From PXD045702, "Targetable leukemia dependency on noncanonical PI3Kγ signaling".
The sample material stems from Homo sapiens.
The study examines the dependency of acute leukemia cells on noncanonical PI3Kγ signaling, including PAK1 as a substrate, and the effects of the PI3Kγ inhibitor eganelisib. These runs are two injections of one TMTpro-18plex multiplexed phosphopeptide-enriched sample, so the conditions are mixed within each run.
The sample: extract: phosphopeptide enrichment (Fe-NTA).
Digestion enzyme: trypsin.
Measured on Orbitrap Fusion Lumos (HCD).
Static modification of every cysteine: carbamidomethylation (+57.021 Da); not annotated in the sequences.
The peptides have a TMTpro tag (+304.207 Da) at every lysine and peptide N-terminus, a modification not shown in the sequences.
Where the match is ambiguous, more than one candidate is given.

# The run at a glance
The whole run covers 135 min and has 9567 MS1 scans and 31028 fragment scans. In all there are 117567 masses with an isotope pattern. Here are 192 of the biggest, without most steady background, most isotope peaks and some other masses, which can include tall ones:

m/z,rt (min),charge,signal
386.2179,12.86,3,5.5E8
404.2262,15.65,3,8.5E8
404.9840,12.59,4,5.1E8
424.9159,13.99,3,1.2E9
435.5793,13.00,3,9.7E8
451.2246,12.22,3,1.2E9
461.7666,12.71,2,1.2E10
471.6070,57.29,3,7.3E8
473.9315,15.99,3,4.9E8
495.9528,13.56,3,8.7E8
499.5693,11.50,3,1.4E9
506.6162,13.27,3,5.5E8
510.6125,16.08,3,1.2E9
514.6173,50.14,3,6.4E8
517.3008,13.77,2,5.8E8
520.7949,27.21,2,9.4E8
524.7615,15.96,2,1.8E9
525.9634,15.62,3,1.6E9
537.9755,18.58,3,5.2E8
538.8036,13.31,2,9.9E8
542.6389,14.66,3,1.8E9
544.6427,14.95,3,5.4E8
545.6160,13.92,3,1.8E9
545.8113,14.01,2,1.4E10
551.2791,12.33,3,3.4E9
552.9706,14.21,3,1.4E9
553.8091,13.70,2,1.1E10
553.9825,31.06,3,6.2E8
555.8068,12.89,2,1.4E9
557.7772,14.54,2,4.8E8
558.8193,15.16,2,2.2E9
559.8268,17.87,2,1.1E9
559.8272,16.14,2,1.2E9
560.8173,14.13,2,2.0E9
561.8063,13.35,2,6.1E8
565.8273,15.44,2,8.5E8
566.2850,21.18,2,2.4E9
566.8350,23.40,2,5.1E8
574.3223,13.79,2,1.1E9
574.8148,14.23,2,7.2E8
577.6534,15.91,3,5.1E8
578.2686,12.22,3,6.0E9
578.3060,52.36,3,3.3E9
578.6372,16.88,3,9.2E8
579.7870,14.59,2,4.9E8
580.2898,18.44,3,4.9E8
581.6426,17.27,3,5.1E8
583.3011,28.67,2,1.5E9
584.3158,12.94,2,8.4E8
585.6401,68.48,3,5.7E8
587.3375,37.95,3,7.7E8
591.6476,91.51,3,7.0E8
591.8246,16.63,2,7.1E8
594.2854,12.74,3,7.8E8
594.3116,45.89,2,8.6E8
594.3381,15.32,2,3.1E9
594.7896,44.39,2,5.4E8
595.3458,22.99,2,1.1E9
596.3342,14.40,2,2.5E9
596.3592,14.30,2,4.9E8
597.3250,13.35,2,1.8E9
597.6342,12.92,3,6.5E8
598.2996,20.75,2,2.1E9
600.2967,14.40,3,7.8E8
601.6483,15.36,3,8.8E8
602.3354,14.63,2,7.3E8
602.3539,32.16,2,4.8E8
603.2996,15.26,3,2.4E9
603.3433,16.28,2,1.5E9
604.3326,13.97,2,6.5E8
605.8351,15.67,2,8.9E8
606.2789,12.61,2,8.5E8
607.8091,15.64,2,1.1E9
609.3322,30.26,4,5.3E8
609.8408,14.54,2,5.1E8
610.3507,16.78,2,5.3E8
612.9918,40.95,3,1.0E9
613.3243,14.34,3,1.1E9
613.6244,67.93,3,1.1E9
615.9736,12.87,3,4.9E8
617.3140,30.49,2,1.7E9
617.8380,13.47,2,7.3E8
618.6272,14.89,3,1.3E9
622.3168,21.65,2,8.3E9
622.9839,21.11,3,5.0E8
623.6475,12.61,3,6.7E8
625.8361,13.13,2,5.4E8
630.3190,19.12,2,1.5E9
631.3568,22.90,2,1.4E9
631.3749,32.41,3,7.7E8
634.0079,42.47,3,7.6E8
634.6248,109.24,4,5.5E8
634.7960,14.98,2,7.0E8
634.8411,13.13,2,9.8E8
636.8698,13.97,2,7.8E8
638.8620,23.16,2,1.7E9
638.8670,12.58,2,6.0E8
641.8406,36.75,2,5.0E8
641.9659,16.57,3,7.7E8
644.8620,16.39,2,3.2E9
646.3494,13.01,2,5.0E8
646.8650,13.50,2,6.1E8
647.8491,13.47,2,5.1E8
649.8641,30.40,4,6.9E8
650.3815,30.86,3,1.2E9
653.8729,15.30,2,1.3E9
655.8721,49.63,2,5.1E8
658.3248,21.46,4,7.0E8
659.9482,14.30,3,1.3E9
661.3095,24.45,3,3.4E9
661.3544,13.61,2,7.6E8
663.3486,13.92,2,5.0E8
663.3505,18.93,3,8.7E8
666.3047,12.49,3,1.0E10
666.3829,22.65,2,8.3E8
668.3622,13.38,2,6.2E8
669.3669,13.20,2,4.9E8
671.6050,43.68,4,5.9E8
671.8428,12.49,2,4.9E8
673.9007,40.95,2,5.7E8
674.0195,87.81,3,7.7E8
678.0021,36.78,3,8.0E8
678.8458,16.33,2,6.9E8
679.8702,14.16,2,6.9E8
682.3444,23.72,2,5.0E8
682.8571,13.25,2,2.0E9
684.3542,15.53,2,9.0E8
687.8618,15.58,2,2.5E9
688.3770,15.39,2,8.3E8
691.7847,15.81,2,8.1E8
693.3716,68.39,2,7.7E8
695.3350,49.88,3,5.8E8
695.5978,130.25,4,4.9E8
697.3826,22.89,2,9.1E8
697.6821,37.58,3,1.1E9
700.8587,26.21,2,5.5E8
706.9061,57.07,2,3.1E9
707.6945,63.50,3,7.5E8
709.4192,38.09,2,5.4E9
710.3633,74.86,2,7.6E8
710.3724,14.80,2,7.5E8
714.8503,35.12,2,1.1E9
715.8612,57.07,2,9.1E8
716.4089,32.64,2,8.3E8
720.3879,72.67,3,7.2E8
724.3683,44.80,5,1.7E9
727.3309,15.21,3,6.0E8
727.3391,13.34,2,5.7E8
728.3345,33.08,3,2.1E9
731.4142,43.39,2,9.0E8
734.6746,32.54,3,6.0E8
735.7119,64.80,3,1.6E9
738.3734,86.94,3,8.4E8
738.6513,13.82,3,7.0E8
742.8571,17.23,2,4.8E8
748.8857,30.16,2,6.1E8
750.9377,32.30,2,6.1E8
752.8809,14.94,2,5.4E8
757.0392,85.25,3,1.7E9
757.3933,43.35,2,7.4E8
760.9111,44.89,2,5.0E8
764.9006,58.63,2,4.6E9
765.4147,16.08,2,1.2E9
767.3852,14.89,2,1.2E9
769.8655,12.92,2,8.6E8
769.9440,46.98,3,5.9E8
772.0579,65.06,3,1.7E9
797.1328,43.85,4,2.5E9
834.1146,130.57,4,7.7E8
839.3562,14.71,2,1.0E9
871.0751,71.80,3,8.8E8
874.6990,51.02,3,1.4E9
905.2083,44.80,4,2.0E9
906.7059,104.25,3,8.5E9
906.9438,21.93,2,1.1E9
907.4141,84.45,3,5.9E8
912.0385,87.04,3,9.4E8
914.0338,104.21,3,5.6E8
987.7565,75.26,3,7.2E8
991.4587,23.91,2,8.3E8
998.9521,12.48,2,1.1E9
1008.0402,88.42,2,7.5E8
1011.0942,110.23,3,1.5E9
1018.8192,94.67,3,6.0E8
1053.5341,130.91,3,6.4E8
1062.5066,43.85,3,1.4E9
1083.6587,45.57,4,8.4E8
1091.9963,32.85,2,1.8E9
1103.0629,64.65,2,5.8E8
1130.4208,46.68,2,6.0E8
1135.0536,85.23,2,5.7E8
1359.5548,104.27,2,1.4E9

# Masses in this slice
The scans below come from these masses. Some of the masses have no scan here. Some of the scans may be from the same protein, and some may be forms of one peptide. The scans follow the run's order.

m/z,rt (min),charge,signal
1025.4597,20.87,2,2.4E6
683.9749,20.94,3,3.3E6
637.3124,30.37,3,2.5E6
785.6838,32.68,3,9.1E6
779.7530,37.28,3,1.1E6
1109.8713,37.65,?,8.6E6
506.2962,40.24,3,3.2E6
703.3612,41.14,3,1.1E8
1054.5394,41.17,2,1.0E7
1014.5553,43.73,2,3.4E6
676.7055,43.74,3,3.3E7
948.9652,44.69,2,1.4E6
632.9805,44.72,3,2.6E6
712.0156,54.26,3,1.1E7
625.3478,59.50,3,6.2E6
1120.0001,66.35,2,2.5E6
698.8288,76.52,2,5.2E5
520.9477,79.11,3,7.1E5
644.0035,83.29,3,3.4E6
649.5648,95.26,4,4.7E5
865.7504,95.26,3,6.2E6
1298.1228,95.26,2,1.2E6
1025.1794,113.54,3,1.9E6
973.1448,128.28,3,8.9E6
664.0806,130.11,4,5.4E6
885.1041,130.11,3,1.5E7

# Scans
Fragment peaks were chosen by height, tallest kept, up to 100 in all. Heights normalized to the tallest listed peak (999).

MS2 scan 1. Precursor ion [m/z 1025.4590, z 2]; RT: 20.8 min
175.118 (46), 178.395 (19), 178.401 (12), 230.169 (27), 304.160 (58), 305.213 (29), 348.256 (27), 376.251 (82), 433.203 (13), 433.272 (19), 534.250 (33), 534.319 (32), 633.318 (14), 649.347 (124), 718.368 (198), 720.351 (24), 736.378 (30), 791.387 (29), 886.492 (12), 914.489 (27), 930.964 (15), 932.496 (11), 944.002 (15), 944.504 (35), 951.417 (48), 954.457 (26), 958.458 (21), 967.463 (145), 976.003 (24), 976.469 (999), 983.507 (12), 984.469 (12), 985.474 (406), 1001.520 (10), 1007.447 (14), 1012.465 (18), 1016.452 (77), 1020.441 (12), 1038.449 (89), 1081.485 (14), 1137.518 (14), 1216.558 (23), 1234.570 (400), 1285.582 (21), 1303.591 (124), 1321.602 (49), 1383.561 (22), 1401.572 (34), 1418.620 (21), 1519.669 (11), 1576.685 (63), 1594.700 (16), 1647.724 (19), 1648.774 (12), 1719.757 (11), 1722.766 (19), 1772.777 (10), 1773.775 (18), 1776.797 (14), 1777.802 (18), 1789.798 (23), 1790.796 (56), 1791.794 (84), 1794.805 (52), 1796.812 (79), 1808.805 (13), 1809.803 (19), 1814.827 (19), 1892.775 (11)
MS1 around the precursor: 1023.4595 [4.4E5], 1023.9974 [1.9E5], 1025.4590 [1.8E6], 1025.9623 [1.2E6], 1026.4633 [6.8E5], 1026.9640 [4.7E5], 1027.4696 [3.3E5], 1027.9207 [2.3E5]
Peak annotations:
  175.118 y_1
  304.160 y_2
  433.203 y_3
  534.250 y_4
  633.318 y_5
  720.351 y_6
  791.387 y_7
  951.417 y_8
  1038.449 y_9
  1137.518 y_10
  1234.570 y_11
  1401.572 y_12
  376.251 b_1
  433.272 b_2
  534.319 b_3
  649.347 b_4
  1012.465 b_7
  1020.441 y_9-H2O
  1216.558 y_11-H2O
  1303.591 y_12-H3PO4
  1383.561 y_12-H2O
  1418.620 y_13-H3PO4
  1519.669 y_14-H3PO4
  1576.685 y_15-H3PO4
  718.368 b_5-H3PO4
  914.489 b_7-H3PO4
  1001.520 b_8-H3PO4
  1081.485 b_8-H2O
  1648.774 b_14-H3PO4
  348.256 a_1
  984.469 a_7
  976.469 parent-H3PO4++
  1016.452 parent-H2O++
  305.213 intact tag
Proposed sequence: AGTDS[Phospho]PVSCASVTEER (very strong, 99%)
Source protein: Cell division cycle-associated protein 2 (CDCA2, Q69YH5)

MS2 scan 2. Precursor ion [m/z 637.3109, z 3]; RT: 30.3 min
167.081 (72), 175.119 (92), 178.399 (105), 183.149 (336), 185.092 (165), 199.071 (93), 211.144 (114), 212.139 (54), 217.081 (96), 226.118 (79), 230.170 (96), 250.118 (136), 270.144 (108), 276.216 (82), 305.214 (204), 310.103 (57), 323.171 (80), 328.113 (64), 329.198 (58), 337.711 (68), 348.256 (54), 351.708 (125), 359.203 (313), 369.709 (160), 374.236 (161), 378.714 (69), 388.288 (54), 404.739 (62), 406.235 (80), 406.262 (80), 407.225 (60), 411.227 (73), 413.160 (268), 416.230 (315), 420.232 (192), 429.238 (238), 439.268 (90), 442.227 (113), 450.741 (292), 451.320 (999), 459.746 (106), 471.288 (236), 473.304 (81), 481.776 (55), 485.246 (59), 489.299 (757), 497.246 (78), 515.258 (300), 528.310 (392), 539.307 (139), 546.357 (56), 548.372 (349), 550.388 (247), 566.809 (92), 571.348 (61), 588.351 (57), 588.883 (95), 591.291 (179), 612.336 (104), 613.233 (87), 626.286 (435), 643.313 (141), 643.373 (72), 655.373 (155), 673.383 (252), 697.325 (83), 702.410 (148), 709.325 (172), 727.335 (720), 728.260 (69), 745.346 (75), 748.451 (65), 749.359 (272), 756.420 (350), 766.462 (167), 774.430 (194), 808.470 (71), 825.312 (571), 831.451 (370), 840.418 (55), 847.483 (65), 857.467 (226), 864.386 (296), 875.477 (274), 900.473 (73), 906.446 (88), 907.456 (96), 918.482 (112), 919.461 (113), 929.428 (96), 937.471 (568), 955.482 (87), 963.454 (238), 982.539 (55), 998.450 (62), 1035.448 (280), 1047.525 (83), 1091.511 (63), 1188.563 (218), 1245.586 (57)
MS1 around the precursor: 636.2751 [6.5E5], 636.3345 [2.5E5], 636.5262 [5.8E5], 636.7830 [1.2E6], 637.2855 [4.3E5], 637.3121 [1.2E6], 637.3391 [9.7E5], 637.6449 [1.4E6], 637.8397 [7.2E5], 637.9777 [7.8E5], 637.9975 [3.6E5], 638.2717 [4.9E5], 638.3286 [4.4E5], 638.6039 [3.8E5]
Peak annotations:
  175.119 y_1
  359.203 y_3
  613.233 y_5
  728.260 y_6
  825.312 y_7
  413.160 y_7++
  1035.448 y_9
  489.299 b_2
  673.383 b_4
  774.430 b_5
  875.477 b_6
  515.258 y_5-H3PO4
  727.335 y_7-H3PO4
  840.418 y_8-H3PO4
  937.471 y_9-H3PO4
  471.288 b_2-H2O
  655.373 b_4-H2O
  756.420 b_5-H2O
  857.467 b_6-H2O
  847.483 a_6
  305.214 intact tag
Proposed sequence: PSPSTTPLPDSS[Phospho]PSR (moderate, 80%); alternatively PSPSTTPLPDS[Phospho]SPSR (very weak, 20%)
These differ only in where the modification sits.
Source protein: Isoform 2 of NHS-like protein 1 (NHSL1, Q5SYE7-2) (or a close relative)

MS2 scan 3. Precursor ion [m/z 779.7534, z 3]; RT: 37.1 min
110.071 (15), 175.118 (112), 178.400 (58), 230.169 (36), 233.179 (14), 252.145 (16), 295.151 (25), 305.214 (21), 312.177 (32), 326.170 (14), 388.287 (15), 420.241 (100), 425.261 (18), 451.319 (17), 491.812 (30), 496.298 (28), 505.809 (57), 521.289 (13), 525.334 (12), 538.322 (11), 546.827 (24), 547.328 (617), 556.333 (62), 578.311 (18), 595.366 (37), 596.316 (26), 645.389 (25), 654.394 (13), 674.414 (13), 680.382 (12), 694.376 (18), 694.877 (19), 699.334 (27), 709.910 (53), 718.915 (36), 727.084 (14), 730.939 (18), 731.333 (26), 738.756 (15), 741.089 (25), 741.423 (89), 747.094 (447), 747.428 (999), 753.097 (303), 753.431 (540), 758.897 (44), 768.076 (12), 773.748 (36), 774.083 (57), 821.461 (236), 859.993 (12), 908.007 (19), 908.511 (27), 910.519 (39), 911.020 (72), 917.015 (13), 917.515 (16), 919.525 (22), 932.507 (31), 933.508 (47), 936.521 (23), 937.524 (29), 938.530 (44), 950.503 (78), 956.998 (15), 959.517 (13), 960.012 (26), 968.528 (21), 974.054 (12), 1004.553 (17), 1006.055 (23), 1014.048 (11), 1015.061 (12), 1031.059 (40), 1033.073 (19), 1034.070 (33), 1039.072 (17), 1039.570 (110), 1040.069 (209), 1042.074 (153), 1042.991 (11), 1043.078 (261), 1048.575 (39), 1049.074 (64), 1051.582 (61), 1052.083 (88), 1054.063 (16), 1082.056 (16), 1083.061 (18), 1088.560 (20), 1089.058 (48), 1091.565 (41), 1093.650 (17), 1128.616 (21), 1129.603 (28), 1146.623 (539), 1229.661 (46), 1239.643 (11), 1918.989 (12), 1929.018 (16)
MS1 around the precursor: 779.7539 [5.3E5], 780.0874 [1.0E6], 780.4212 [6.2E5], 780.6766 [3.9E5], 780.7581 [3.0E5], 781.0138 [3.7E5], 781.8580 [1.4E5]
Peak annotations:
  175.118 y_1
  312.177 y_2
  425.261 y_3
  496.298 y_4
  595.366 y_5
  821.461 y_7
  950.503 y_8
  1146.623 y_10
  420.241 b_1
  521.289 b_2
  578.311 b_3
  505.809 b_4++
  596.316 b_5++
  694.376 b_7++
  758.897 b_8++
  956.998 b_12++
  295.151 y_2-NH3
  1128.616 y_10-H2O
  1129.603 y_10-NH3
  1229.661 y_11-H3PO4
  859.993 y_13-H3PO4++
  910.519 y_14-H3PO4++
  1093.650 b_5-H3PO4
  547.328 b_5-H3PO4++
  645.389 b_7-H3PO4++
  709.910 b_8-H3PO4++
  908.007 b_12-H3PO4++
  1033.073 b_14-H3PO4++
  747.094 parent-H3PO4+++
  773.748 parent-H2O+++
  774.083 parent-NH3+++
  326.170 int(PVE)
  110.071 immonium H
  305.214 intact tag
  694.877 b_7++ isotope
  747.428 parent-H3PO4+++ isotope
  908.511 b_12-H3PO4++ isotope
  911.020 y_14-H3PO4++ isotope
Proposed sequence: DTGKT[Phospho]PVEPEVAIHR (very strong, 99%)
Source protein: Small ribosomal subunit protein uS10 (RPS20, P60866)

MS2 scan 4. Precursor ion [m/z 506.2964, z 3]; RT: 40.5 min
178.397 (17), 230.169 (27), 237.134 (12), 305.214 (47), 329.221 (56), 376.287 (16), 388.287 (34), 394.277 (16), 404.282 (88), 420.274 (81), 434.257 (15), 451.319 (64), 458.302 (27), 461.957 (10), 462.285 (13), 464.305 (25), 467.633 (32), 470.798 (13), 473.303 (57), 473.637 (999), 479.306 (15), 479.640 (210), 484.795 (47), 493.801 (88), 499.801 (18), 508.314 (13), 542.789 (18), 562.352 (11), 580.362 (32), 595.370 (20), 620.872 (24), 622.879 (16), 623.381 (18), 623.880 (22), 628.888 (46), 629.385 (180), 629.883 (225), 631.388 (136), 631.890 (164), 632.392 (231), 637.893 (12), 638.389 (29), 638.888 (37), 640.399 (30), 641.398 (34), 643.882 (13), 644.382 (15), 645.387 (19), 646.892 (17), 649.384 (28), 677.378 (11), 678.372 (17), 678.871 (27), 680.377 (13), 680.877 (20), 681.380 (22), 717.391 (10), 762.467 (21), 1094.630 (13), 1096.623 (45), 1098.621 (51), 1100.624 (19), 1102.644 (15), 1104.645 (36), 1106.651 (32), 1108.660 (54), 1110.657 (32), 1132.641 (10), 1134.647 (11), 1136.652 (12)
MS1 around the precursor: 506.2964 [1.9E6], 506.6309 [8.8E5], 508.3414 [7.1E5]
Peak annotations: no ion series assigned
Proposed sequence: unknown

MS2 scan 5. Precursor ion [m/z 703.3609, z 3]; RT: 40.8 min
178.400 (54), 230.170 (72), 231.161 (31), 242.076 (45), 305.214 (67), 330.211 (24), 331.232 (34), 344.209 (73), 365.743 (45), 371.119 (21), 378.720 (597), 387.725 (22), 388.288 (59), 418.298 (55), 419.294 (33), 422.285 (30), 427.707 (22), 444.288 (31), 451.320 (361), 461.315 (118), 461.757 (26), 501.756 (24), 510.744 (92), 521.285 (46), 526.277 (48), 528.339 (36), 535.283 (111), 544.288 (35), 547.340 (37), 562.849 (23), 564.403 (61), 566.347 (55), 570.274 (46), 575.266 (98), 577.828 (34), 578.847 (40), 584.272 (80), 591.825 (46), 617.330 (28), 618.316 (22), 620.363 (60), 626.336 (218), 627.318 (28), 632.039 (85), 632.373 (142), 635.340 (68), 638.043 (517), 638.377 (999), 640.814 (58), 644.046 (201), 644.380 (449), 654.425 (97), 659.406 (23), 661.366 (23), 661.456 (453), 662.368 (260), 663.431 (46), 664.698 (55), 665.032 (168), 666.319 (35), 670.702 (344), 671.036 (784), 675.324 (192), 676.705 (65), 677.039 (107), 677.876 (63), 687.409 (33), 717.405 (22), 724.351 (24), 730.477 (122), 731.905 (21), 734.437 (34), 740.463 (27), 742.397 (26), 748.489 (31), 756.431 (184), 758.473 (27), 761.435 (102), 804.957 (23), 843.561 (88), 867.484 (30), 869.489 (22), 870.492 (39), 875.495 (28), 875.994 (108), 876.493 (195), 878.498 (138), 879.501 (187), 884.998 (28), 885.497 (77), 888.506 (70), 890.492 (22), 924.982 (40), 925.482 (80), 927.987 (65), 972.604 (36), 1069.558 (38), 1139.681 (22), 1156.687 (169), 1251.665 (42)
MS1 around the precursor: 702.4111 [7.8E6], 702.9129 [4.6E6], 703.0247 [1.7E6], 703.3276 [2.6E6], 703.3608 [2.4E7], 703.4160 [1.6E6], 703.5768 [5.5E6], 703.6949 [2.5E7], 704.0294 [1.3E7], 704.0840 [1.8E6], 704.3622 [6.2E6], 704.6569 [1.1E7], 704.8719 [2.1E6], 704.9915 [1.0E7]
Peak annotations:
  451.320 y_1
  564.403 y_2
  661.456 y_3
  331.232 y_3++
  461.315 b_1
  231.161 b_1++
  687.409 b_3
  344.209 b_3++
  427.707 b_4++
  584.272 b_7++
  640.814 b_8++
  730.477 y_4-H3PO4
  365.743 y_4-H3PO4++
  843.561 y_5-H3PO4
  422.285 y_5-H3PO4++
  972.604 y_6-H3PO4
  1156.687 y_8-H3PO4
  578.847 y_8-H3PO4++
  756.431 b_4-H3PO4
  378.720 b_4-H3PO4++
  510.744 b_6-H2O++
  1069.558 b_7-H3PO4
  535.283 b_7-H3PO4++
  575.266 b_7-H2O++
  591.825 b_8-H3PO4++
  675.324 b_9-H3PO4++
  670.702 parent-H3PO4+++
  305.214 intact tag
  671.036 parent-H3PO4+++ isotope
Proposed sequence: RPES[Phospho]PSEIS[Phospho]PIK (very strong, 99%)
Source protein: Wings apart-like protein homolog (WAPL, Q7Z5K2)

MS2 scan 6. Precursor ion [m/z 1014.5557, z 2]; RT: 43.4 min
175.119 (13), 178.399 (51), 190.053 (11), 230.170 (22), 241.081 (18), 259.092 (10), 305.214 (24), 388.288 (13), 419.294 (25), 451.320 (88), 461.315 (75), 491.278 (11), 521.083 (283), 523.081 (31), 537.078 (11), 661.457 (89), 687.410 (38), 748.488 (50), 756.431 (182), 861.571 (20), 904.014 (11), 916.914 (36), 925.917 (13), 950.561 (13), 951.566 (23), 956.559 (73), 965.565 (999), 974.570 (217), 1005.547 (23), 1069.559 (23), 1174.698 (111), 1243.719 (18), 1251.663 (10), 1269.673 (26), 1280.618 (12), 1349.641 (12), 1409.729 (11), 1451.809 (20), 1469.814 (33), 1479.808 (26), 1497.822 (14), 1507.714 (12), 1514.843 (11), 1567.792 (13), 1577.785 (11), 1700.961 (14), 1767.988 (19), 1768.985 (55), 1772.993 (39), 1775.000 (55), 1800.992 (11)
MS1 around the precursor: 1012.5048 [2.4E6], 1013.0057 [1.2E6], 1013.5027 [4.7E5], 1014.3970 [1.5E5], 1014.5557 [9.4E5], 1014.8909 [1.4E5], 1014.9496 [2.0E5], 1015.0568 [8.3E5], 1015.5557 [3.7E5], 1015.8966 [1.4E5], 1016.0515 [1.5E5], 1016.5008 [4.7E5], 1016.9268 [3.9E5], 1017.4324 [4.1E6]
Compared with scan 5, the neutral mass is about 79.96 Da lighter. The peaks in common include that scan's b_1, b_3, y_1 and y_3.
Peak annotations:
  451.320 y_1
  661.457 y_3
  748.488 y_4
  861.571 y_5
  1174.698 y_8
  1567.792 y_11
  461.315 b_1
  687.410 b_3
  1280.618 b_8
  1577.785 b_11
  1243.719 y_9-H3PO4
  1469.814 y_11-H3PO4
  756.431 b_4-H3PO4
  1069.559 b_7-H3PO4
  1269.673 b_9-H3PO4
  1349.641 b_9-H2O
  1479.808 b_11-H3PO4
  965.565 parent-H3PO4++
  1005.547 parent-H2O++
  305.214 intact tag
Proposed sequence: RPES[Phospho]PSEISPIK (very strong, 99%)
Source protein: Wings apart-like protein homolog (WAPL, Q7Z5K2)

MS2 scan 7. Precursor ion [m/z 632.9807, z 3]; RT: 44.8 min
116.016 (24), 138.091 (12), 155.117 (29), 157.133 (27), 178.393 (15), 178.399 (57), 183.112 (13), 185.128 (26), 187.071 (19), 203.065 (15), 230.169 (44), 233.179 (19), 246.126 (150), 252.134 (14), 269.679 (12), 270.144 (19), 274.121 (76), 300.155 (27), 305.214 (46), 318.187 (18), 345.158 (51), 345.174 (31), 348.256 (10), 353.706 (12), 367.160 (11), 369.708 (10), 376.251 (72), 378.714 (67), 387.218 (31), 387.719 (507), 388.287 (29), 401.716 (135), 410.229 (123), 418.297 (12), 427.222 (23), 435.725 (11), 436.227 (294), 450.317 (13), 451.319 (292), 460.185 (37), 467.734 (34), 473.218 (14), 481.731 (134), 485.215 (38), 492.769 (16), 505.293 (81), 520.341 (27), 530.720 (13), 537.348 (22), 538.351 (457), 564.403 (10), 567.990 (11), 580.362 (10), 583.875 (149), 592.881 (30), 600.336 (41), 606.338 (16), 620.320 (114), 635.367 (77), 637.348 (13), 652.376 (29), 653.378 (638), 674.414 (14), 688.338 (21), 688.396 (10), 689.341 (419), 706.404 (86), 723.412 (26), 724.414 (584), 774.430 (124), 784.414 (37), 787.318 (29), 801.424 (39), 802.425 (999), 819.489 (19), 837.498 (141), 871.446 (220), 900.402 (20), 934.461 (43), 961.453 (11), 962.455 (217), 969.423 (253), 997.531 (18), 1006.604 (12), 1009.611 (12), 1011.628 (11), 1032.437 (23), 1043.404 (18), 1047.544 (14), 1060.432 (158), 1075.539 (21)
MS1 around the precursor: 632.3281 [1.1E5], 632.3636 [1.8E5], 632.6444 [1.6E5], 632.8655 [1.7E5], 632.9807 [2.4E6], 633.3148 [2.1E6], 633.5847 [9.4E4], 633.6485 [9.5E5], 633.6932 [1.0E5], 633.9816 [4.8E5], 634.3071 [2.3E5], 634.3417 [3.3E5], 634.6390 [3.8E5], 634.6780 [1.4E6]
Peak annotations:
  451.319 y_1
  538.351 y_2
  269.679 y_2++
  653.378 y_3
  724.414 y_4
  837.498 y_5
  997.531 y_6
  376.251 b_1
  505.293 b_2
  620.320 b_3
  787.318 b_4
  900.402 b_5
  1060.432 b_6
  520.341 y_2-H2O
  635.367 y_3-H2O
  318.187 y_3-H2O++
  706.404 y_4-H2O
  353.706 y_4-H2O++
  819.489 y_5-H2O
  689.341 b_4-H3PO4
  802.425 b_5-H3PO4
  962.455 b_6-H3PO4
  1075.539 b_7-H3PO4
  348.256 a_1
  1032.437 a_6
  157.133 int(LA-CO)
  185.128 int(LA)
  187.071 int(AD)
  203.065 int(DS)
  246.126 int(IC-CO)
  274.121 int(IC)
  300.155 int(LAD)
  345.158 int(CLA)
  460.185 int(CLAD)
  305.214 intact tag
Proposed sequence: AEDS[Phospho]ICLADSK (very strong, 99%)
Source protein: Wings apart-like protein homolog (WAPL, Q7Z5K2)

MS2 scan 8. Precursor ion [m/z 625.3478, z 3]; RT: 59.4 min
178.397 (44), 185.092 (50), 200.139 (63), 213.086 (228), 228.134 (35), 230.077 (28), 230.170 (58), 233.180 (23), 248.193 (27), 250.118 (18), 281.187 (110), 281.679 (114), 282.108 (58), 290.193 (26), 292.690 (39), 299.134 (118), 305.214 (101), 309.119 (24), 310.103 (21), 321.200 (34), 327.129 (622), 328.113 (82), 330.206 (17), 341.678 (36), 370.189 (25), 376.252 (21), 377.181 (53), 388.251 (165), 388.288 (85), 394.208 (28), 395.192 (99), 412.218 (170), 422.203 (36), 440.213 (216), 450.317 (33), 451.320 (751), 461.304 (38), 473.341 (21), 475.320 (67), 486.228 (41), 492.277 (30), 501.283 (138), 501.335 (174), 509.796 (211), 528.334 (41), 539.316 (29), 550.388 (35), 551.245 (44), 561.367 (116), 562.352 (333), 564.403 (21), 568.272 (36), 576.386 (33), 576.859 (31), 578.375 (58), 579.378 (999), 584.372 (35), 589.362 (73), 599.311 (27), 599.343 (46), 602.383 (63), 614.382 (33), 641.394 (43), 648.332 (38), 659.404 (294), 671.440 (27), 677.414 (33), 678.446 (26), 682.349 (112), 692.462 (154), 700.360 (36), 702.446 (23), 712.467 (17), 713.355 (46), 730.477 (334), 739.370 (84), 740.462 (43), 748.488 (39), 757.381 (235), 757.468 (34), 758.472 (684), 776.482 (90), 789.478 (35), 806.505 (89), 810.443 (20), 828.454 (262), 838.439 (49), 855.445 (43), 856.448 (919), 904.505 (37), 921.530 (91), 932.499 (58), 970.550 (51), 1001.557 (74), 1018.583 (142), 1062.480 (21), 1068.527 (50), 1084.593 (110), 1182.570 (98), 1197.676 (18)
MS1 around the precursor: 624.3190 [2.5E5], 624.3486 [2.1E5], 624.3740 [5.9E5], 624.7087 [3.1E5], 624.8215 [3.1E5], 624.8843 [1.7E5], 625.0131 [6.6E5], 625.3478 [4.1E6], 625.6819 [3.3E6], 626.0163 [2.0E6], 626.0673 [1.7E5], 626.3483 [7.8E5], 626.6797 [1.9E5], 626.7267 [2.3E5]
Peak annotations:
  451.320 y_1
  579.378 y_2
  290.193 y_2++
  692.462 y_3
  806.505 y_4
  921.530 y_5
  1018.583 y_6
  509.796 y_6++
  486.228 b_1
  599.311 b_2
  700.360 b_3
  757.381 b_4
  856.448 b_5
  1068.527 b_7
  1182.570 b_8
  561.367 y_2-H2O
  562.352 y_2-NH3
  281.679 y_2-NH3++
  789.478 y_4-NH3
  904.505 y_5-NH3
  1001.557 y_6-NH3
  501.283 y_6-NH3++
  501.335 b_2-H3PO4
  602.383 b_3-H3PO4
  682.349 b_3-H2O
  659.404 b_4-H3PO4
  739.370 b_4-H2O
  758.472 b_5-H3PO4
  838.439 b_5-H2O
  970.550 b_7-H3PO4
  1084.593 b_8-H3PO4
  1197.676 b_9-H3PO4
  828.454 a_5
  185.092 int(PD-CO)
  200.139 int(NI-CO)
  213.086 int(PD)
  228.134 int(NI)
  230.077 int(DN)
  327.129 int(PDN)
  440.213 int(PDNI)
  568.272 int(PDNIQ)
  305.214 intact tag
Proposed sequence: T[Phospho]ITGVPDNIQK (very strong, 99%)
Source protein: Isoform 2 of NHS-like protein 1 (NHSL1, Q5SYE7-2)

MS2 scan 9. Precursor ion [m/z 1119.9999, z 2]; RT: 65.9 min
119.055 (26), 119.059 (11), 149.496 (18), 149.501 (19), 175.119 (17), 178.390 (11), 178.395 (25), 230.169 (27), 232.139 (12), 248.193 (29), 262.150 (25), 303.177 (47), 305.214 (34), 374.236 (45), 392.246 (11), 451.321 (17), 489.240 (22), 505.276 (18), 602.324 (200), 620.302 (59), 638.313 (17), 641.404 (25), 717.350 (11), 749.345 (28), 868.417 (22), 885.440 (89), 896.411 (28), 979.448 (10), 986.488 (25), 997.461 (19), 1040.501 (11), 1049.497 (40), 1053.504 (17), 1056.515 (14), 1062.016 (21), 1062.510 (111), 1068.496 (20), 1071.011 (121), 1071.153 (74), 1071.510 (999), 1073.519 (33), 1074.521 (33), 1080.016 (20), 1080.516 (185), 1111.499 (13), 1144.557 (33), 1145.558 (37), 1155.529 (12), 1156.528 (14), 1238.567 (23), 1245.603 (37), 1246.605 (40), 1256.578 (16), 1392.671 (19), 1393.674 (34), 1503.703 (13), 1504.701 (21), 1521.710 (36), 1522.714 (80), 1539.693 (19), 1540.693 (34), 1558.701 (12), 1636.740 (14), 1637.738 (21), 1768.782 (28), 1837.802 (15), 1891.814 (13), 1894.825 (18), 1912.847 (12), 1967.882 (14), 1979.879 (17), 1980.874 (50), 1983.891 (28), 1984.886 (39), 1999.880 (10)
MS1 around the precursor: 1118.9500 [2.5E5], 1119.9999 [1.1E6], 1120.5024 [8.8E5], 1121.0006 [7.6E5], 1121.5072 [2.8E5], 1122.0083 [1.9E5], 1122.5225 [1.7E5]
Peak annotations:
  175.119 y_1
  232.139 y_2
  303.177 y_3
  489.240 y_5
  602.324 y_6
  717.350 y_7
  885.440 y_9
  986.488 y_10
  1073.519 y_11
  1144.557 y_12
  1245.603 y_13
  1392.671 y_14
  1521.710 y_15
  1636.740 y_16
  868.417 y_9-NH3
  1503.703 y_15-H2O
  505.276 b_2-H3PO4
  620.302 b_3-H3PO4
  749.345 b_4-H3PO4
  896.411 b_5-H3PO4
  997.461 b_6-H3PO4
  1068.496 b_7-H3PO4
  1155.529 b_8-H3PO4
  1256.578 b_9-H3PO4
  1539.693 b_12-H3PO4
  1071.011 parent-H3PO4++
  305.214 intact tag
  1074.521 y_11 isotope
  1145.558 y_12 isotope
  1156.528 b_8-H3PO4 isotope
  1246.605 y_13 isotope
  1504.701 y_15-H2O isotope
  1540.693 b_12-H3PO4 isotope
  1637.738 y_16 isotope
Proposed sequence: S[Phospho]MDEFTASTPADLGEAGR (very strong, 99%)
Source protein: Wings apart-like protein homolog (WAPL, Q7Z5K2)

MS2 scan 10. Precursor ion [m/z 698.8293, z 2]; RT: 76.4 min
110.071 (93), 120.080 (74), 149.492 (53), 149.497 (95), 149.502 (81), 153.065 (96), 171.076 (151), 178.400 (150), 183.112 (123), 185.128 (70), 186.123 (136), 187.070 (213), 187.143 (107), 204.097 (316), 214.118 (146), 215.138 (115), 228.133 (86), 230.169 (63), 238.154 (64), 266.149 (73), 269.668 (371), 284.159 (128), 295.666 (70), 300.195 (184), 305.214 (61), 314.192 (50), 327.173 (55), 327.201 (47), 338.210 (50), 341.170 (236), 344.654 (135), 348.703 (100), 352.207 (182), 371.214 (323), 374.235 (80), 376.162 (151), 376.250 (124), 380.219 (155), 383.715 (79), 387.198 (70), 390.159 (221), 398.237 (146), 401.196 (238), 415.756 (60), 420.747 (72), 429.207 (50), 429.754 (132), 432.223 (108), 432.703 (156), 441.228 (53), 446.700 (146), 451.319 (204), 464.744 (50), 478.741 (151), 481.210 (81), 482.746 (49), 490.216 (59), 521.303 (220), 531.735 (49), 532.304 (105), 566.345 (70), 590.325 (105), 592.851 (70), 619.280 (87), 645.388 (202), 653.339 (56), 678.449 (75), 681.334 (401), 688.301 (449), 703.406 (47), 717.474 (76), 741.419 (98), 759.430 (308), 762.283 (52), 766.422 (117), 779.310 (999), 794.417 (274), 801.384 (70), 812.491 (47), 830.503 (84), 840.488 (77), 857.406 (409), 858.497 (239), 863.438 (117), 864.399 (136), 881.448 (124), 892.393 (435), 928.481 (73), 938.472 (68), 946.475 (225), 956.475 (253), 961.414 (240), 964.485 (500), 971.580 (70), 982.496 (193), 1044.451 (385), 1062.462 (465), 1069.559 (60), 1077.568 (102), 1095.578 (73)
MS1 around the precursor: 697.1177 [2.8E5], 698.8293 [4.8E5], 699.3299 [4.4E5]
Peak annotations:
  204.097 y_2
  619.280 b_2
  779.310 b_3
  892.393 b_4
  187.070 y_2-NH3
  401.196 y_4-NH3
  521.303 b_2-H3PO4
  681.334 b_3-H3PO4
  794.417 b_4-H3PO4
  881.448 b_5-H3PO4
  961.414 b_5-H2O
  982.496 b_6-H3PO4
  1062.462 b_6-H2O
  1095.578 b_7-H3PO4
  864.399 a_4
  120.080 immonium F
  305.214 intact tag
Proposed sequence: S[Phospho]FCISTLAN (very strong, 99%)
Source protein: Cell division cycle-associated protein 2 (CDCA2, Q69YH5)

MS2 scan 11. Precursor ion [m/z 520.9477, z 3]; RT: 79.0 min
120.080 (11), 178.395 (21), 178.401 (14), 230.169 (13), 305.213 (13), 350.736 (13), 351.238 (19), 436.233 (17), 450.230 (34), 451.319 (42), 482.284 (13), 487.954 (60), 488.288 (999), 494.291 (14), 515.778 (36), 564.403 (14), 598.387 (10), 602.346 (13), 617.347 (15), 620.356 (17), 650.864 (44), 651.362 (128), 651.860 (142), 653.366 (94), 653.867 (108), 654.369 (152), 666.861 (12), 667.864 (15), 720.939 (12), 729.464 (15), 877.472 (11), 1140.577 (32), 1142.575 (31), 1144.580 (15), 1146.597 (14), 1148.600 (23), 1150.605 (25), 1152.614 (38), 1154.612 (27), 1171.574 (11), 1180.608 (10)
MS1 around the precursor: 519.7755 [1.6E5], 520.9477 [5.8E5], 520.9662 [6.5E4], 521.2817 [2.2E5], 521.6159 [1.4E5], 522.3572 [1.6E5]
Peak annotations: no ion series assigned
Proposed sequence: none found

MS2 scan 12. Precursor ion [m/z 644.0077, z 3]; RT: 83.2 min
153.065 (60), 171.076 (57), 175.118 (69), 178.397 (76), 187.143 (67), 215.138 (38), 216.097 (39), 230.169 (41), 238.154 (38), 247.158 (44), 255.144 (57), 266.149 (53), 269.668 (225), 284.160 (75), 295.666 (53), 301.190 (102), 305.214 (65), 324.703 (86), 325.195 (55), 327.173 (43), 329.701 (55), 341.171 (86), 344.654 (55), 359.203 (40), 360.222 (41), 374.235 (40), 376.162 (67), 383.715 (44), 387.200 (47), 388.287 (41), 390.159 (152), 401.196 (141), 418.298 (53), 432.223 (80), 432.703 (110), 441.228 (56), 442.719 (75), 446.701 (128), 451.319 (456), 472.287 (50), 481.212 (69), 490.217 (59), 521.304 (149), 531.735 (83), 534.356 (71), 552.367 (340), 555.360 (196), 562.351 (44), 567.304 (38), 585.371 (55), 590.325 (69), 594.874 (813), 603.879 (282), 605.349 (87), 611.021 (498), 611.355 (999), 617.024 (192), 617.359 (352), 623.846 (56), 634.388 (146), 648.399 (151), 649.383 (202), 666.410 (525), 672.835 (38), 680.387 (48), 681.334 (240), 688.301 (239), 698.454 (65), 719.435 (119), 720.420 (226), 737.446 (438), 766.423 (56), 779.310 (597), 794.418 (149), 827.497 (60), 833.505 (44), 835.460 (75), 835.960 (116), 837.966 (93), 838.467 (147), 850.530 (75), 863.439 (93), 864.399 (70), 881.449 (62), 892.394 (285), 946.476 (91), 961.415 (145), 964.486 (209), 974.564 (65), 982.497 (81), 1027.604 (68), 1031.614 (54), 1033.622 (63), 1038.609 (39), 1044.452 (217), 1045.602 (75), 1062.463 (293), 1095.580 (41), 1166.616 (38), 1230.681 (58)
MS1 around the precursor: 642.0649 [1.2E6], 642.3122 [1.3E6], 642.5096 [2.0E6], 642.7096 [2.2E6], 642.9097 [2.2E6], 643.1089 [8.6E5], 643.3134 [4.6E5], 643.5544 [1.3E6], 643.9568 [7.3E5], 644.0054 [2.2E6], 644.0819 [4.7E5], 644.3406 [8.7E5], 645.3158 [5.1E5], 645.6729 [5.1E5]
Relative to scan 10, the neutral mass is about 533.36 Da heavier. The peaks in common include scan 10's b_3 and b_4. Moved by the same mass: scan 10's y_2 to 737.446 (y_4 here).
Peak annotations:
  451.319 y_1
  552.367 y_2
  666.410 y_3
  737.446 y_4
  850.530 y_5
  1038.609 y_7
  779.310 b_3
  892.394 b_4
  534.356 y_2-H2O
  648.399 y_3-H2O
  649.383 y_3-NH3
  324.703 y_3-H2O++
  325.195 y_3-NH3++
  719.435 y_4-H2O
  720.420 y_4-NH3
  360.222 y_4-H2O++
  833.505 y_5-NH3
  521.304 b_2-H3PO4
  681.334 b_3-H3PO4
  794.418 b_4-H3PO4
  881.449 b_5-H3PO4
  961.415 b_5-H2O
  982.497 b_6-H3PO4
  1062.463 b_6-H2O
  1095.580 b_7-H3PO4
  1166.616 b_8-H3PO4
  864.399 a_4
  187.143 int(TL-CO)
  215.138 int(TL)
  216.097 int(NT)
  305.214 intact tag
Proposed sequence: S[Phospho]FCISTLANTK (very strong, 99%)
Source protein: Cell division cycle-associated protein 2 (CDCA2, Q69YH5)

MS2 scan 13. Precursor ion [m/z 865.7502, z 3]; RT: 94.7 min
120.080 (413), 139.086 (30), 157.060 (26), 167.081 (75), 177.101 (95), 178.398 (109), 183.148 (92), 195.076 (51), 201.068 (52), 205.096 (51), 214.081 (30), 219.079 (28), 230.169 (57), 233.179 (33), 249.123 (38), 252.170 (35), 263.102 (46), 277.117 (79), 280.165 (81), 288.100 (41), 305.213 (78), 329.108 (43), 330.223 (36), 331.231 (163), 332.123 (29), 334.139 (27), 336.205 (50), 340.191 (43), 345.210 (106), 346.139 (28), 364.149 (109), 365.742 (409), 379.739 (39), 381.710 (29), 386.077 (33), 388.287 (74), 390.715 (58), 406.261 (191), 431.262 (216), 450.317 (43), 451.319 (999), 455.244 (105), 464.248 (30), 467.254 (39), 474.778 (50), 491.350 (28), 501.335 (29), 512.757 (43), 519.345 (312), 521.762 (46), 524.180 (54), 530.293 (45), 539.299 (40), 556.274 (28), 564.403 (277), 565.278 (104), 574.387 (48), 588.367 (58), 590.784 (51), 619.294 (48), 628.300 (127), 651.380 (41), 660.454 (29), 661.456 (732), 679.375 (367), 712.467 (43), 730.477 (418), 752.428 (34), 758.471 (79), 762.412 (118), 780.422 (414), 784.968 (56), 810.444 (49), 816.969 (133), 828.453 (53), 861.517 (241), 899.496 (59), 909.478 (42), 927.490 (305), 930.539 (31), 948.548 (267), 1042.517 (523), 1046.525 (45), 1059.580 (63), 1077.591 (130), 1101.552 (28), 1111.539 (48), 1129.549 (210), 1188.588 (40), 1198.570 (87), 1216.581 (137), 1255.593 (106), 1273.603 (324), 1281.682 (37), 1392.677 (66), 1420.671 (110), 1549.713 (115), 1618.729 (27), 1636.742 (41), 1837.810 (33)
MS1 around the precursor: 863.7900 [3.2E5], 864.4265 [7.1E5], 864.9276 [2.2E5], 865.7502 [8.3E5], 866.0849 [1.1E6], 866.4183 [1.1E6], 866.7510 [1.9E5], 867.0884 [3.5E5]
Peak annotations:
  451.319 y_1
  564.403 y_2
  661.456 y_3
  331.231 y_3++
  828.453 y_4
  1046.525 y_6
  406.261 b_1
  519.345 b_2
  679.375 b_3
  780.422 b_4
  927.490 b_5
  1042.517 b_6
  1129.549 b_7
  1216.581 b_8
  1273.603 b_9
  1420.671 b_10
  1549.713 b_11
  1636.742 b_12
  730.477 y_4-H3PO4
  810.444 y_4-H2O
  365.742 y_4-H3PO4++
  861.517 y_5-H3PO4
  431.262 y_5-H3PO4++
  948.548 y_6-H3PO4
  474.778 y_6-H3PO4++
  1077.591 y_7-H3PO4
  539.299 y_7-H3PO4++
  1281.682 y_9-H3PO4
  501.335 b_2-H2O
  762.412 b_4-H2O
  909.478 b_5-H2O
  1111.539 b_7-H2O
  1198.570 b_8-H2O
  1255.593 b_9-H2O
  1618.729 b_12-H2O
  491.350 a_2
  651.380 a_3
  752.428 a_4
  899.496 a_5
  1101.552 a_7
  1188.588 a_8
  1392.677 a_10
  177.101 int(GF-CO)
  201.068 int(SM-H2O)
  205.096 int(GF)
  219.079 int(SM)
  249.123 int(TF)
  263.102 int(FD)
  277.117 int(FE)
  334.139 int(GFE)
  346.139 int(TFD-H2O)
  364.149 int(TFD)
  386.077 int(SMS[Phospho])
  524.180 int(CTFD)
  120.080 immonium F
  305.213 intact tag
Proposed sequence: TICTFDSSGFESMS[Phospho]PIK (very strong, 99%)
Source protein: Cell division cycle-associated protein 2 (CDCA2, Q69YH5)

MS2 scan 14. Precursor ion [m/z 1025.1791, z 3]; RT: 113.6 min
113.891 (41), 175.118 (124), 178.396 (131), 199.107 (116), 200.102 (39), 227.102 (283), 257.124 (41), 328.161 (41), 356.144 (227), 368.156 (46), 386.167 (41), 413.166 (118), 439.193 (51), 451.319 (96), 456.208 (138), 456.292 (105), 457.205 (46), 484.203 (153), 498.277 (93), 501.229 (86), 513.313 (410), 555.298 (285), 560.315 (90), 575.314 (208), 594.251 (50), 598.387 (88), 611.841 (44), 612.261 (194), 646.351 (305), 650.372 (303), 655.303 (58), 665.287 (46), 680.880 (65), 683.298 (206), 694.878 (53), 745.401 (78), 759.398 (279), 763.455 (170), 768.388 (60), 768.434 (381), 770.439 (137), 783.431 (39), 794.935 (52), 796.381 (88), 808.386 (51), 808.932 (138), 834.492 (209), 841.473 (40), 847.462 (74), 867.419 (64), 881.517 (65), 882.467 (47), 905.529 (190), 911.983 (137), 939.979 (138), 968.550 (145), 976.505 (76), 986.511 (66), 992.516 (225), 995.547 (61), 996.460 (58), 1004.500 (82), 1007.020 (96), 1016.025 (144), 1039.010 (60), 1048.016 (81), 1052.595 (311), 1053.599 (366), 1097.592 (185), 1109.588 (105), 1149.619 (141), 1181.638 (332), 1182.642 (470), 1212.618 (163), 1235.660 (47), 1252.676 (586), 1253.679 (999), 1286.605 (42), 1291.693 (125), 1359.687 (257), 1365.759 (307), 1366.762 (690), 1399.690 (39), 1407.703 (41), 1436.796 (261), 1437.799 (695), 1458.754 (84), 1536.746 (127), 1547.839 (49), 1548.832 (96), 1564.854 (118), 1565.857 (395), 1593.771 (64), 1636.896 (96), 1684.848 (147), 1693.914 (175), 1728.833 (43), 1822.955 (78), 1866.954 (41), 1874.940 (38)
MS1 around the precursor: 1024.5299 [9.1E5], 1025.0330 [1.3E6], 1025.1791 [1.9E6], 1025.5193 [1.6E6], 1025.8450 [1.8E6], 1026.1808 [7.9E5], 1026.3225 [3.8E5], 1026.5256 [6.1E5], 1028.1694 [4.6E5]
Peak annotations:
  175.118 y_1
  768.434 y_7
  881.517 y_8
  968.550 y_9
  1097.592 y_10
  1212.618 y_11
  1359.687 y_12
  1458.754 y_13
  1684.848 y_15
  1109.588 b_7
  555.298 b_7++
  611.841 b_8++
  808.386 b_11++
  1866.954 y_17-H3PO4
  1291.693 b_9-H3PO4
  646.351 b_9-H3PO4++
  694.878 b_10-H3PO4++
  759.398 b_11-H3PO4++
  808.932 b_12-H3PO4++
  882.467 b_13-H3PO4++
  939.979 b_14-H3PO4++
  1004.500 b_15-H3PO4++
  1048.016 b_16-H3PO4++
  992.516 parent-H3PO4+++
Proposed sequence: RVTFGEDLS[Phospho]PEVFDESLPANTPLR (very strong, 99%)
Source protein: Cell division cycle-associated protein 2 (CDCA2, Q69YH5)

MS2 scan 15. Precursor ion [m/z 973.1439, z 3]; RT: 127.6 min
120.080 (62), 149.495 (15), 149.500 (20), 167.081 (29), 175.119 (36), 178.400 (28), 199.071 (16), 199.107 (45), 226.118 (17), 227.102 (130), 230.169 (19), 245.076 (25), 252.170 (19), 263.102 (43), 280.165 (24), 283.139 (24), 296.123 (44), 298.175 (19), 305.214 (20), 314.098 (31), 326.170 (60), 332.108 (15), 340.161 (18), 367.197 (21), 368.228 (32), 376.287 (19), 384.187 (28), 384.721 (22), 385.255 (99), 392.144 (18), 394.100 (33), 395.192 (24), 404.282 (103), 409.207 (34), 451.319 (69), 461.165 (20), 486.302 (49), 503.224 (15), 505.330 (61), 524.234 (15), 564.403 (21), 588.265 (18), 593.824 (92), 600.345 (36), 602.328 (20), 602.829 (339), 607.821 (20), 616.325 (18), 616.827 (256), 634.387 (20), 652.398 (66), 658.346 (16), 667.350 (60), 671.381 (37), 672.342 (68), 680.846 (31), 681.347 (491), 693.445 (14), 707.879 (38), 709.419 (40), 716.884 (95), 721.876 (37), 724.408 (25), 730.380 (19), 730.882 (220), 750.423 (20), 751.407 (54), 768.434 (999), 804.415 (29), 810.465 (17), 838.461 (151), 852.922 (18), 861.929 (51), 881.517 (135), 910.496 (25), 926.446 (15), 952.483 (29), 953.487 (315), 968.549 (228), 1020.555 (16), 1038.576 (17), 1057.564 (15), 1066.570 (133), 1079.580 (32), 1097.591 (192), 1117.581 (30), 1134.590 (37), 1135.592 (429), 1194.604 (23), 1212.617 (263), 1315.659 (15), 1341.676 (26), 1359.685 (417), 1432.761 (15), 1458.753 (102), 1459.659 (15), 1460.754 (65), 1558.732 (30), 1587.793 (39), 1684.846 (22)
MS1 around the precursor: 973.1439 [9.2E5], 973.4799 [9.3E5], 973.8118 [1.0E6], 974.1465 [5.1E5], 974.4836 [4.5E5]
Against scan 14, the neutral mass is about 156.11 Da lighter. The peaks in common include that scan's y_7, y_8, y_9, y_10, y_11, y_12, y_13 and y_15. Shifted by that mass: scan 14's b_7 to 953.487 (b_6 here).
Peak annotations:
  175.119 y_1
  385.255 y_3
  486.302 y_4
  600.345 y_5
  671.381 y_6
  768.434 y_7
  384.721 y_7++
  881.517 y_8
  968.549 y_9
  1097.591 y_10
  1212.617 y_11
  1359.685 y_12
  1458.753 y_13
  1587.793 y_14
  1684.846 y_15
  404.282 b_1
  505.330 b_2
  652.398 b_3
  709.419 b_4
  838.461 b_5
  953.487 b_6
  1066.570 b_7
  1459.659 b_10
  1558.732 b_11
  368.228 y_3-NH3
  750.423 y_7-H2O
  751.407 y_7-NH3
  1079.580 y_10-H2O
  1194.604 y_11-H2O
  1341.676 y_12-H2O
  634.387 b_3-H2O
  1135.592 b_8-H3PO4
  1460.754 b_11-H3PO4
  376.287 a_1
  810.465 a_5
  1038.576 a_7
  199.107 int(TP)
  227.102 int(PE)
  245.076 int(ED)
  263.102 int(FD)
  280.165 int(SLP-H2O)
  283.139 int(PAN)
  298.175 int(SLP)
  314.098 int(DES-H2O)
  326.170 int(PEV)
  332.108 int(DES)
  384.187 int(PANT)
  392.144 int(FDE)
  394.100 int(S[Phospho]PE)
  588.265 int(PEVFD)
  120.080 immonium F
  305.214 intact tag
Proposed sequence: VTFGEDLS[Phospho]PEVFDESLPANTPLR (very strong, 99%)
Source protein: Cell division cycle-associated protein 2 (CDCA2, Q69YH5)

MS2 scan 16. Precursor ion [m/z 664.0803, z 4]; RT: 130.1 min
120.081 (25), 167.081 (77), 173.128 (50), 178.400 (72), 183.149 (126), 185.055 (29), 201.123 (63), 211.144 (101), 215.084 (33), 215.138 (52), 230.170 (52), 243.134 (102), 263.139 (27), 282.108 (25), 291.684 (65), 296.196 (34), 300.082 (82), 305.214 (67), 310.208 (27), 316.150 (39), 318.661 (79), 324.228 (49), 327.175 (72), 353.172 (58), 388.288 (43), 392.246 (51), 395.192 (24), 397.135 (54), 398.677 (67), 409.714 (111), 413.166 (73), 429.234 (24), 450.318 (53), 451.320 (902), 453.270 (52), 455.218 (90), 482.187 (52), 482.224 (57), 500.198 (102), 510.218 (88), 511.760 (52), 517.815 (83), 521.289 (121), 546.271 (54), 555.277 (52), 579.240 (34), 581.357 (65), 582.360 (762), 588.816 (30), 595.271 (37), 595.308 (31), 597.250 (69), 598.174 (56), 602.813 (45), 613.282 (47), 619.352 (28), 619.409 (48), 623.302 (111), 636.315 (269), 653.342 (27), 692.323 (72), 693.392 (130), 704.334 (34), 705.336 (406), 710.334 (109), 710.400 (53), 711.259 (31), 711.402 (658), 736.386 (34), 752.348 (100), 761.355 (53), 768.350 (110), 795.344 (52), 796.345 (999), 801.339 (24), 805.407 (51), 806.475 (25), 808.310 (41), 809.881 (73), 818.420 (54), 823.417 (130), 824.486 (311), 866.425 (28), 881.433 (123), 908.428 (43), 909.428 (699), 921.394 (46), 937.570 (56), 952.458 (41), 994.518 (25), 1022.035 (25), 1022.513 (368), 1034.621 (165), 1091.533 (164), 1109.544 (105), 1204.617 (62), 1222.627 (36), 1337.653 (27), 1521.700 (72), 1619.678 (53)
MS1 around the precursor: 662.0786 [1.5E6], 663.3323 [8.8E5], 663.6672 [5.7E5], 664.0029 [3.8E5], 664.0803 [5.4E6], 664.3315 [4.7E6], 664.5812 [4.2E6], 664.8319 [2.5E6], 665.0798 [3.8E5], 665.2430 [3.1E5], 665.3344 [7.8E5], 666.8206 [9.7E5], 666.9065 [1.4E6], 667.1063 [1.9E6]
Peak annotations:
  451.320 y_1
  582.360 y_2
  291.684 y_2++
  711.402 y_3
  824.486 y_4
  937.570 y_5
  1034.621 y_6
  517.815 y_6++
  392.246 b_1
  521.289 b_2
  636.315 b_3
  796.345 b_4
  909.428 b_5
  1022.513 b_6
  1109.544 b_7
  1222.627 b_8
  1337.653 b_9
  1619.678 b_11
  693.392 y_3-H2O
  806.475 y_4-H2O
  1091.533 b_7-H2O
  1204.617 b_8-H2O
  1521.700 b_11-H3PO4
  768.350 a_4
  881.433 a_5
  994.518 a_6
  173.128 int(LS-CO)
  183.149 int(PL-CO)
  201.123 int(LS)
  211.144 int(PL)
  215.138 int(LE-CO)
  243.134 int(LE)
  316.150 int(SLD)
  324.228 int(PLL)
  429.234 int(LSLD)
  453.270 int(PLLE)
  305.214 intact tag
Proposed sequence: SEDCILSLDS[Phospho]DPLLEMK (very strong, 98%)
Source protein: Wings apart-like protein homolog (WAPL, Q7Z5K2)

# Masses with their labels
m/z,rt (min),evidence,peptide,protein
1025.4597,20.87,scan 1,AGTDS[Phospho]PVSCASVTEER,CDCA2
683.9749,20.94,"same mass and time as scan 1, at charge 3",AGTDS[Phospho]PVSCASVTEER,CDCA2
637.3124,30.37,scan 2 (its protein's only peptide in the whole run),PSPSTTPLPDSS[Phospho]PSR (site uncertain),NHSL1 (or a close relative) (rests on one peptide)
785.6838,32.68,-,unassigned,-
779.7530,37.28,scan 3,DTGKT[Phospho]PVEPEVAIHR,RPS20
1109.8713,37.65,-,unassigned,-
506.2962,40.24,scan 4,unassigned,-
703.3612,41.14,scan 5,RPES[Phospho]PSEIS[Phospho]PIK,WAPL
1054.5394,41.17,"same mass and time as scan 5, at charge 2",RPES[Phospho]PSEIS[Phospho]PIK,WAPL
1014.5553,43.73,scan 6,RPES[Phospho]PSEISPIK,WAPL
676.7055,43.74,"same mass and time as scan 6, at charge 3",RPES[Phospho]PSEISPIK,WAPL
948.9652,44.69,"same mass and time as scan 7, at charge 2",AEDS[Phospho]ICLADSK,WAPL
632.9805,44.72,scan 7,AEDS[Phospho]ICLADSK,WAPL
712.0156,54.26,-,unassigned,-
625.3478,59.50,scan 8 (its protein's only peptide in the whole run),T[Phospho]ITGVPDNIQK,NHSL1 (rests on one peptide)
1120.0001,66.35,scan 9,S[Phospho]MDEFTASTPADLGEAGR,WAPL
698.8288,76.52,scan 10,S[Phospho]FCISTLAN,CDCA2
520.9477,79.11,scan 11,unassigned,-
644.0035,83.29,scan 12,S[Phospho]FCISTLANTK,CDCA2
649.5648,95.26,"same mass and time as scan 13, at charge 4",TICTFDSSGFESMS[Phospho]PIK,CDCA2
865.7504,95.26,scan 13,TICTFDSSGFESMS[Phospho]PIK,CDCA2
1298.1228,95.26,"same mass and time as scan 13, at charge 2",TICTFDSSGFESMS[Phospho]PIK,CDCA2
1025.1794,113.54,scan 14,RVTFGEDLS[Phospho]PEVFDESLPANTPLR,CDCA2
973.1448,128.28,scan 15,VTFGEDLS[Phospho]PEVFDESLPANTPLR,CDCA2
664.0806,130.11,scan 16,SEDCILSLDS[Phospho]DPLLEMK,WAPL
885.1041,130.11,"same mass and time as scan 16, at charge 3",SEDCILSLDS[Phospho]DPLLEMK,WAPL

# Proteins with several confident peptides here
- Scans 1, 10, 12, 13, 14 and 15: 6 peptides of Cell division cycle-associated protein 2 (CDCA2, Q69YH5). These scans cover residues 392-415, 706-721, 923-939 and 977-987 of its 1023 residues.
- Scans 2 and 8: 2 peptides of Isoform 2 of NHS-like protein 1 (NHSL1, Q5SYE7-2). These scans cover residues 209-219 and 1176-1190 of its 1606 residues. 1 of the peptides could also come from a close relative.
- Scans 5, 6, 7, 9 and 16: 4 peptides of Wings apart-like protein homolog (WAPL, Q7Z5K2). These scans cover residues 218-229, 248-264, 380-397 and 901-911 of its 1190 residues.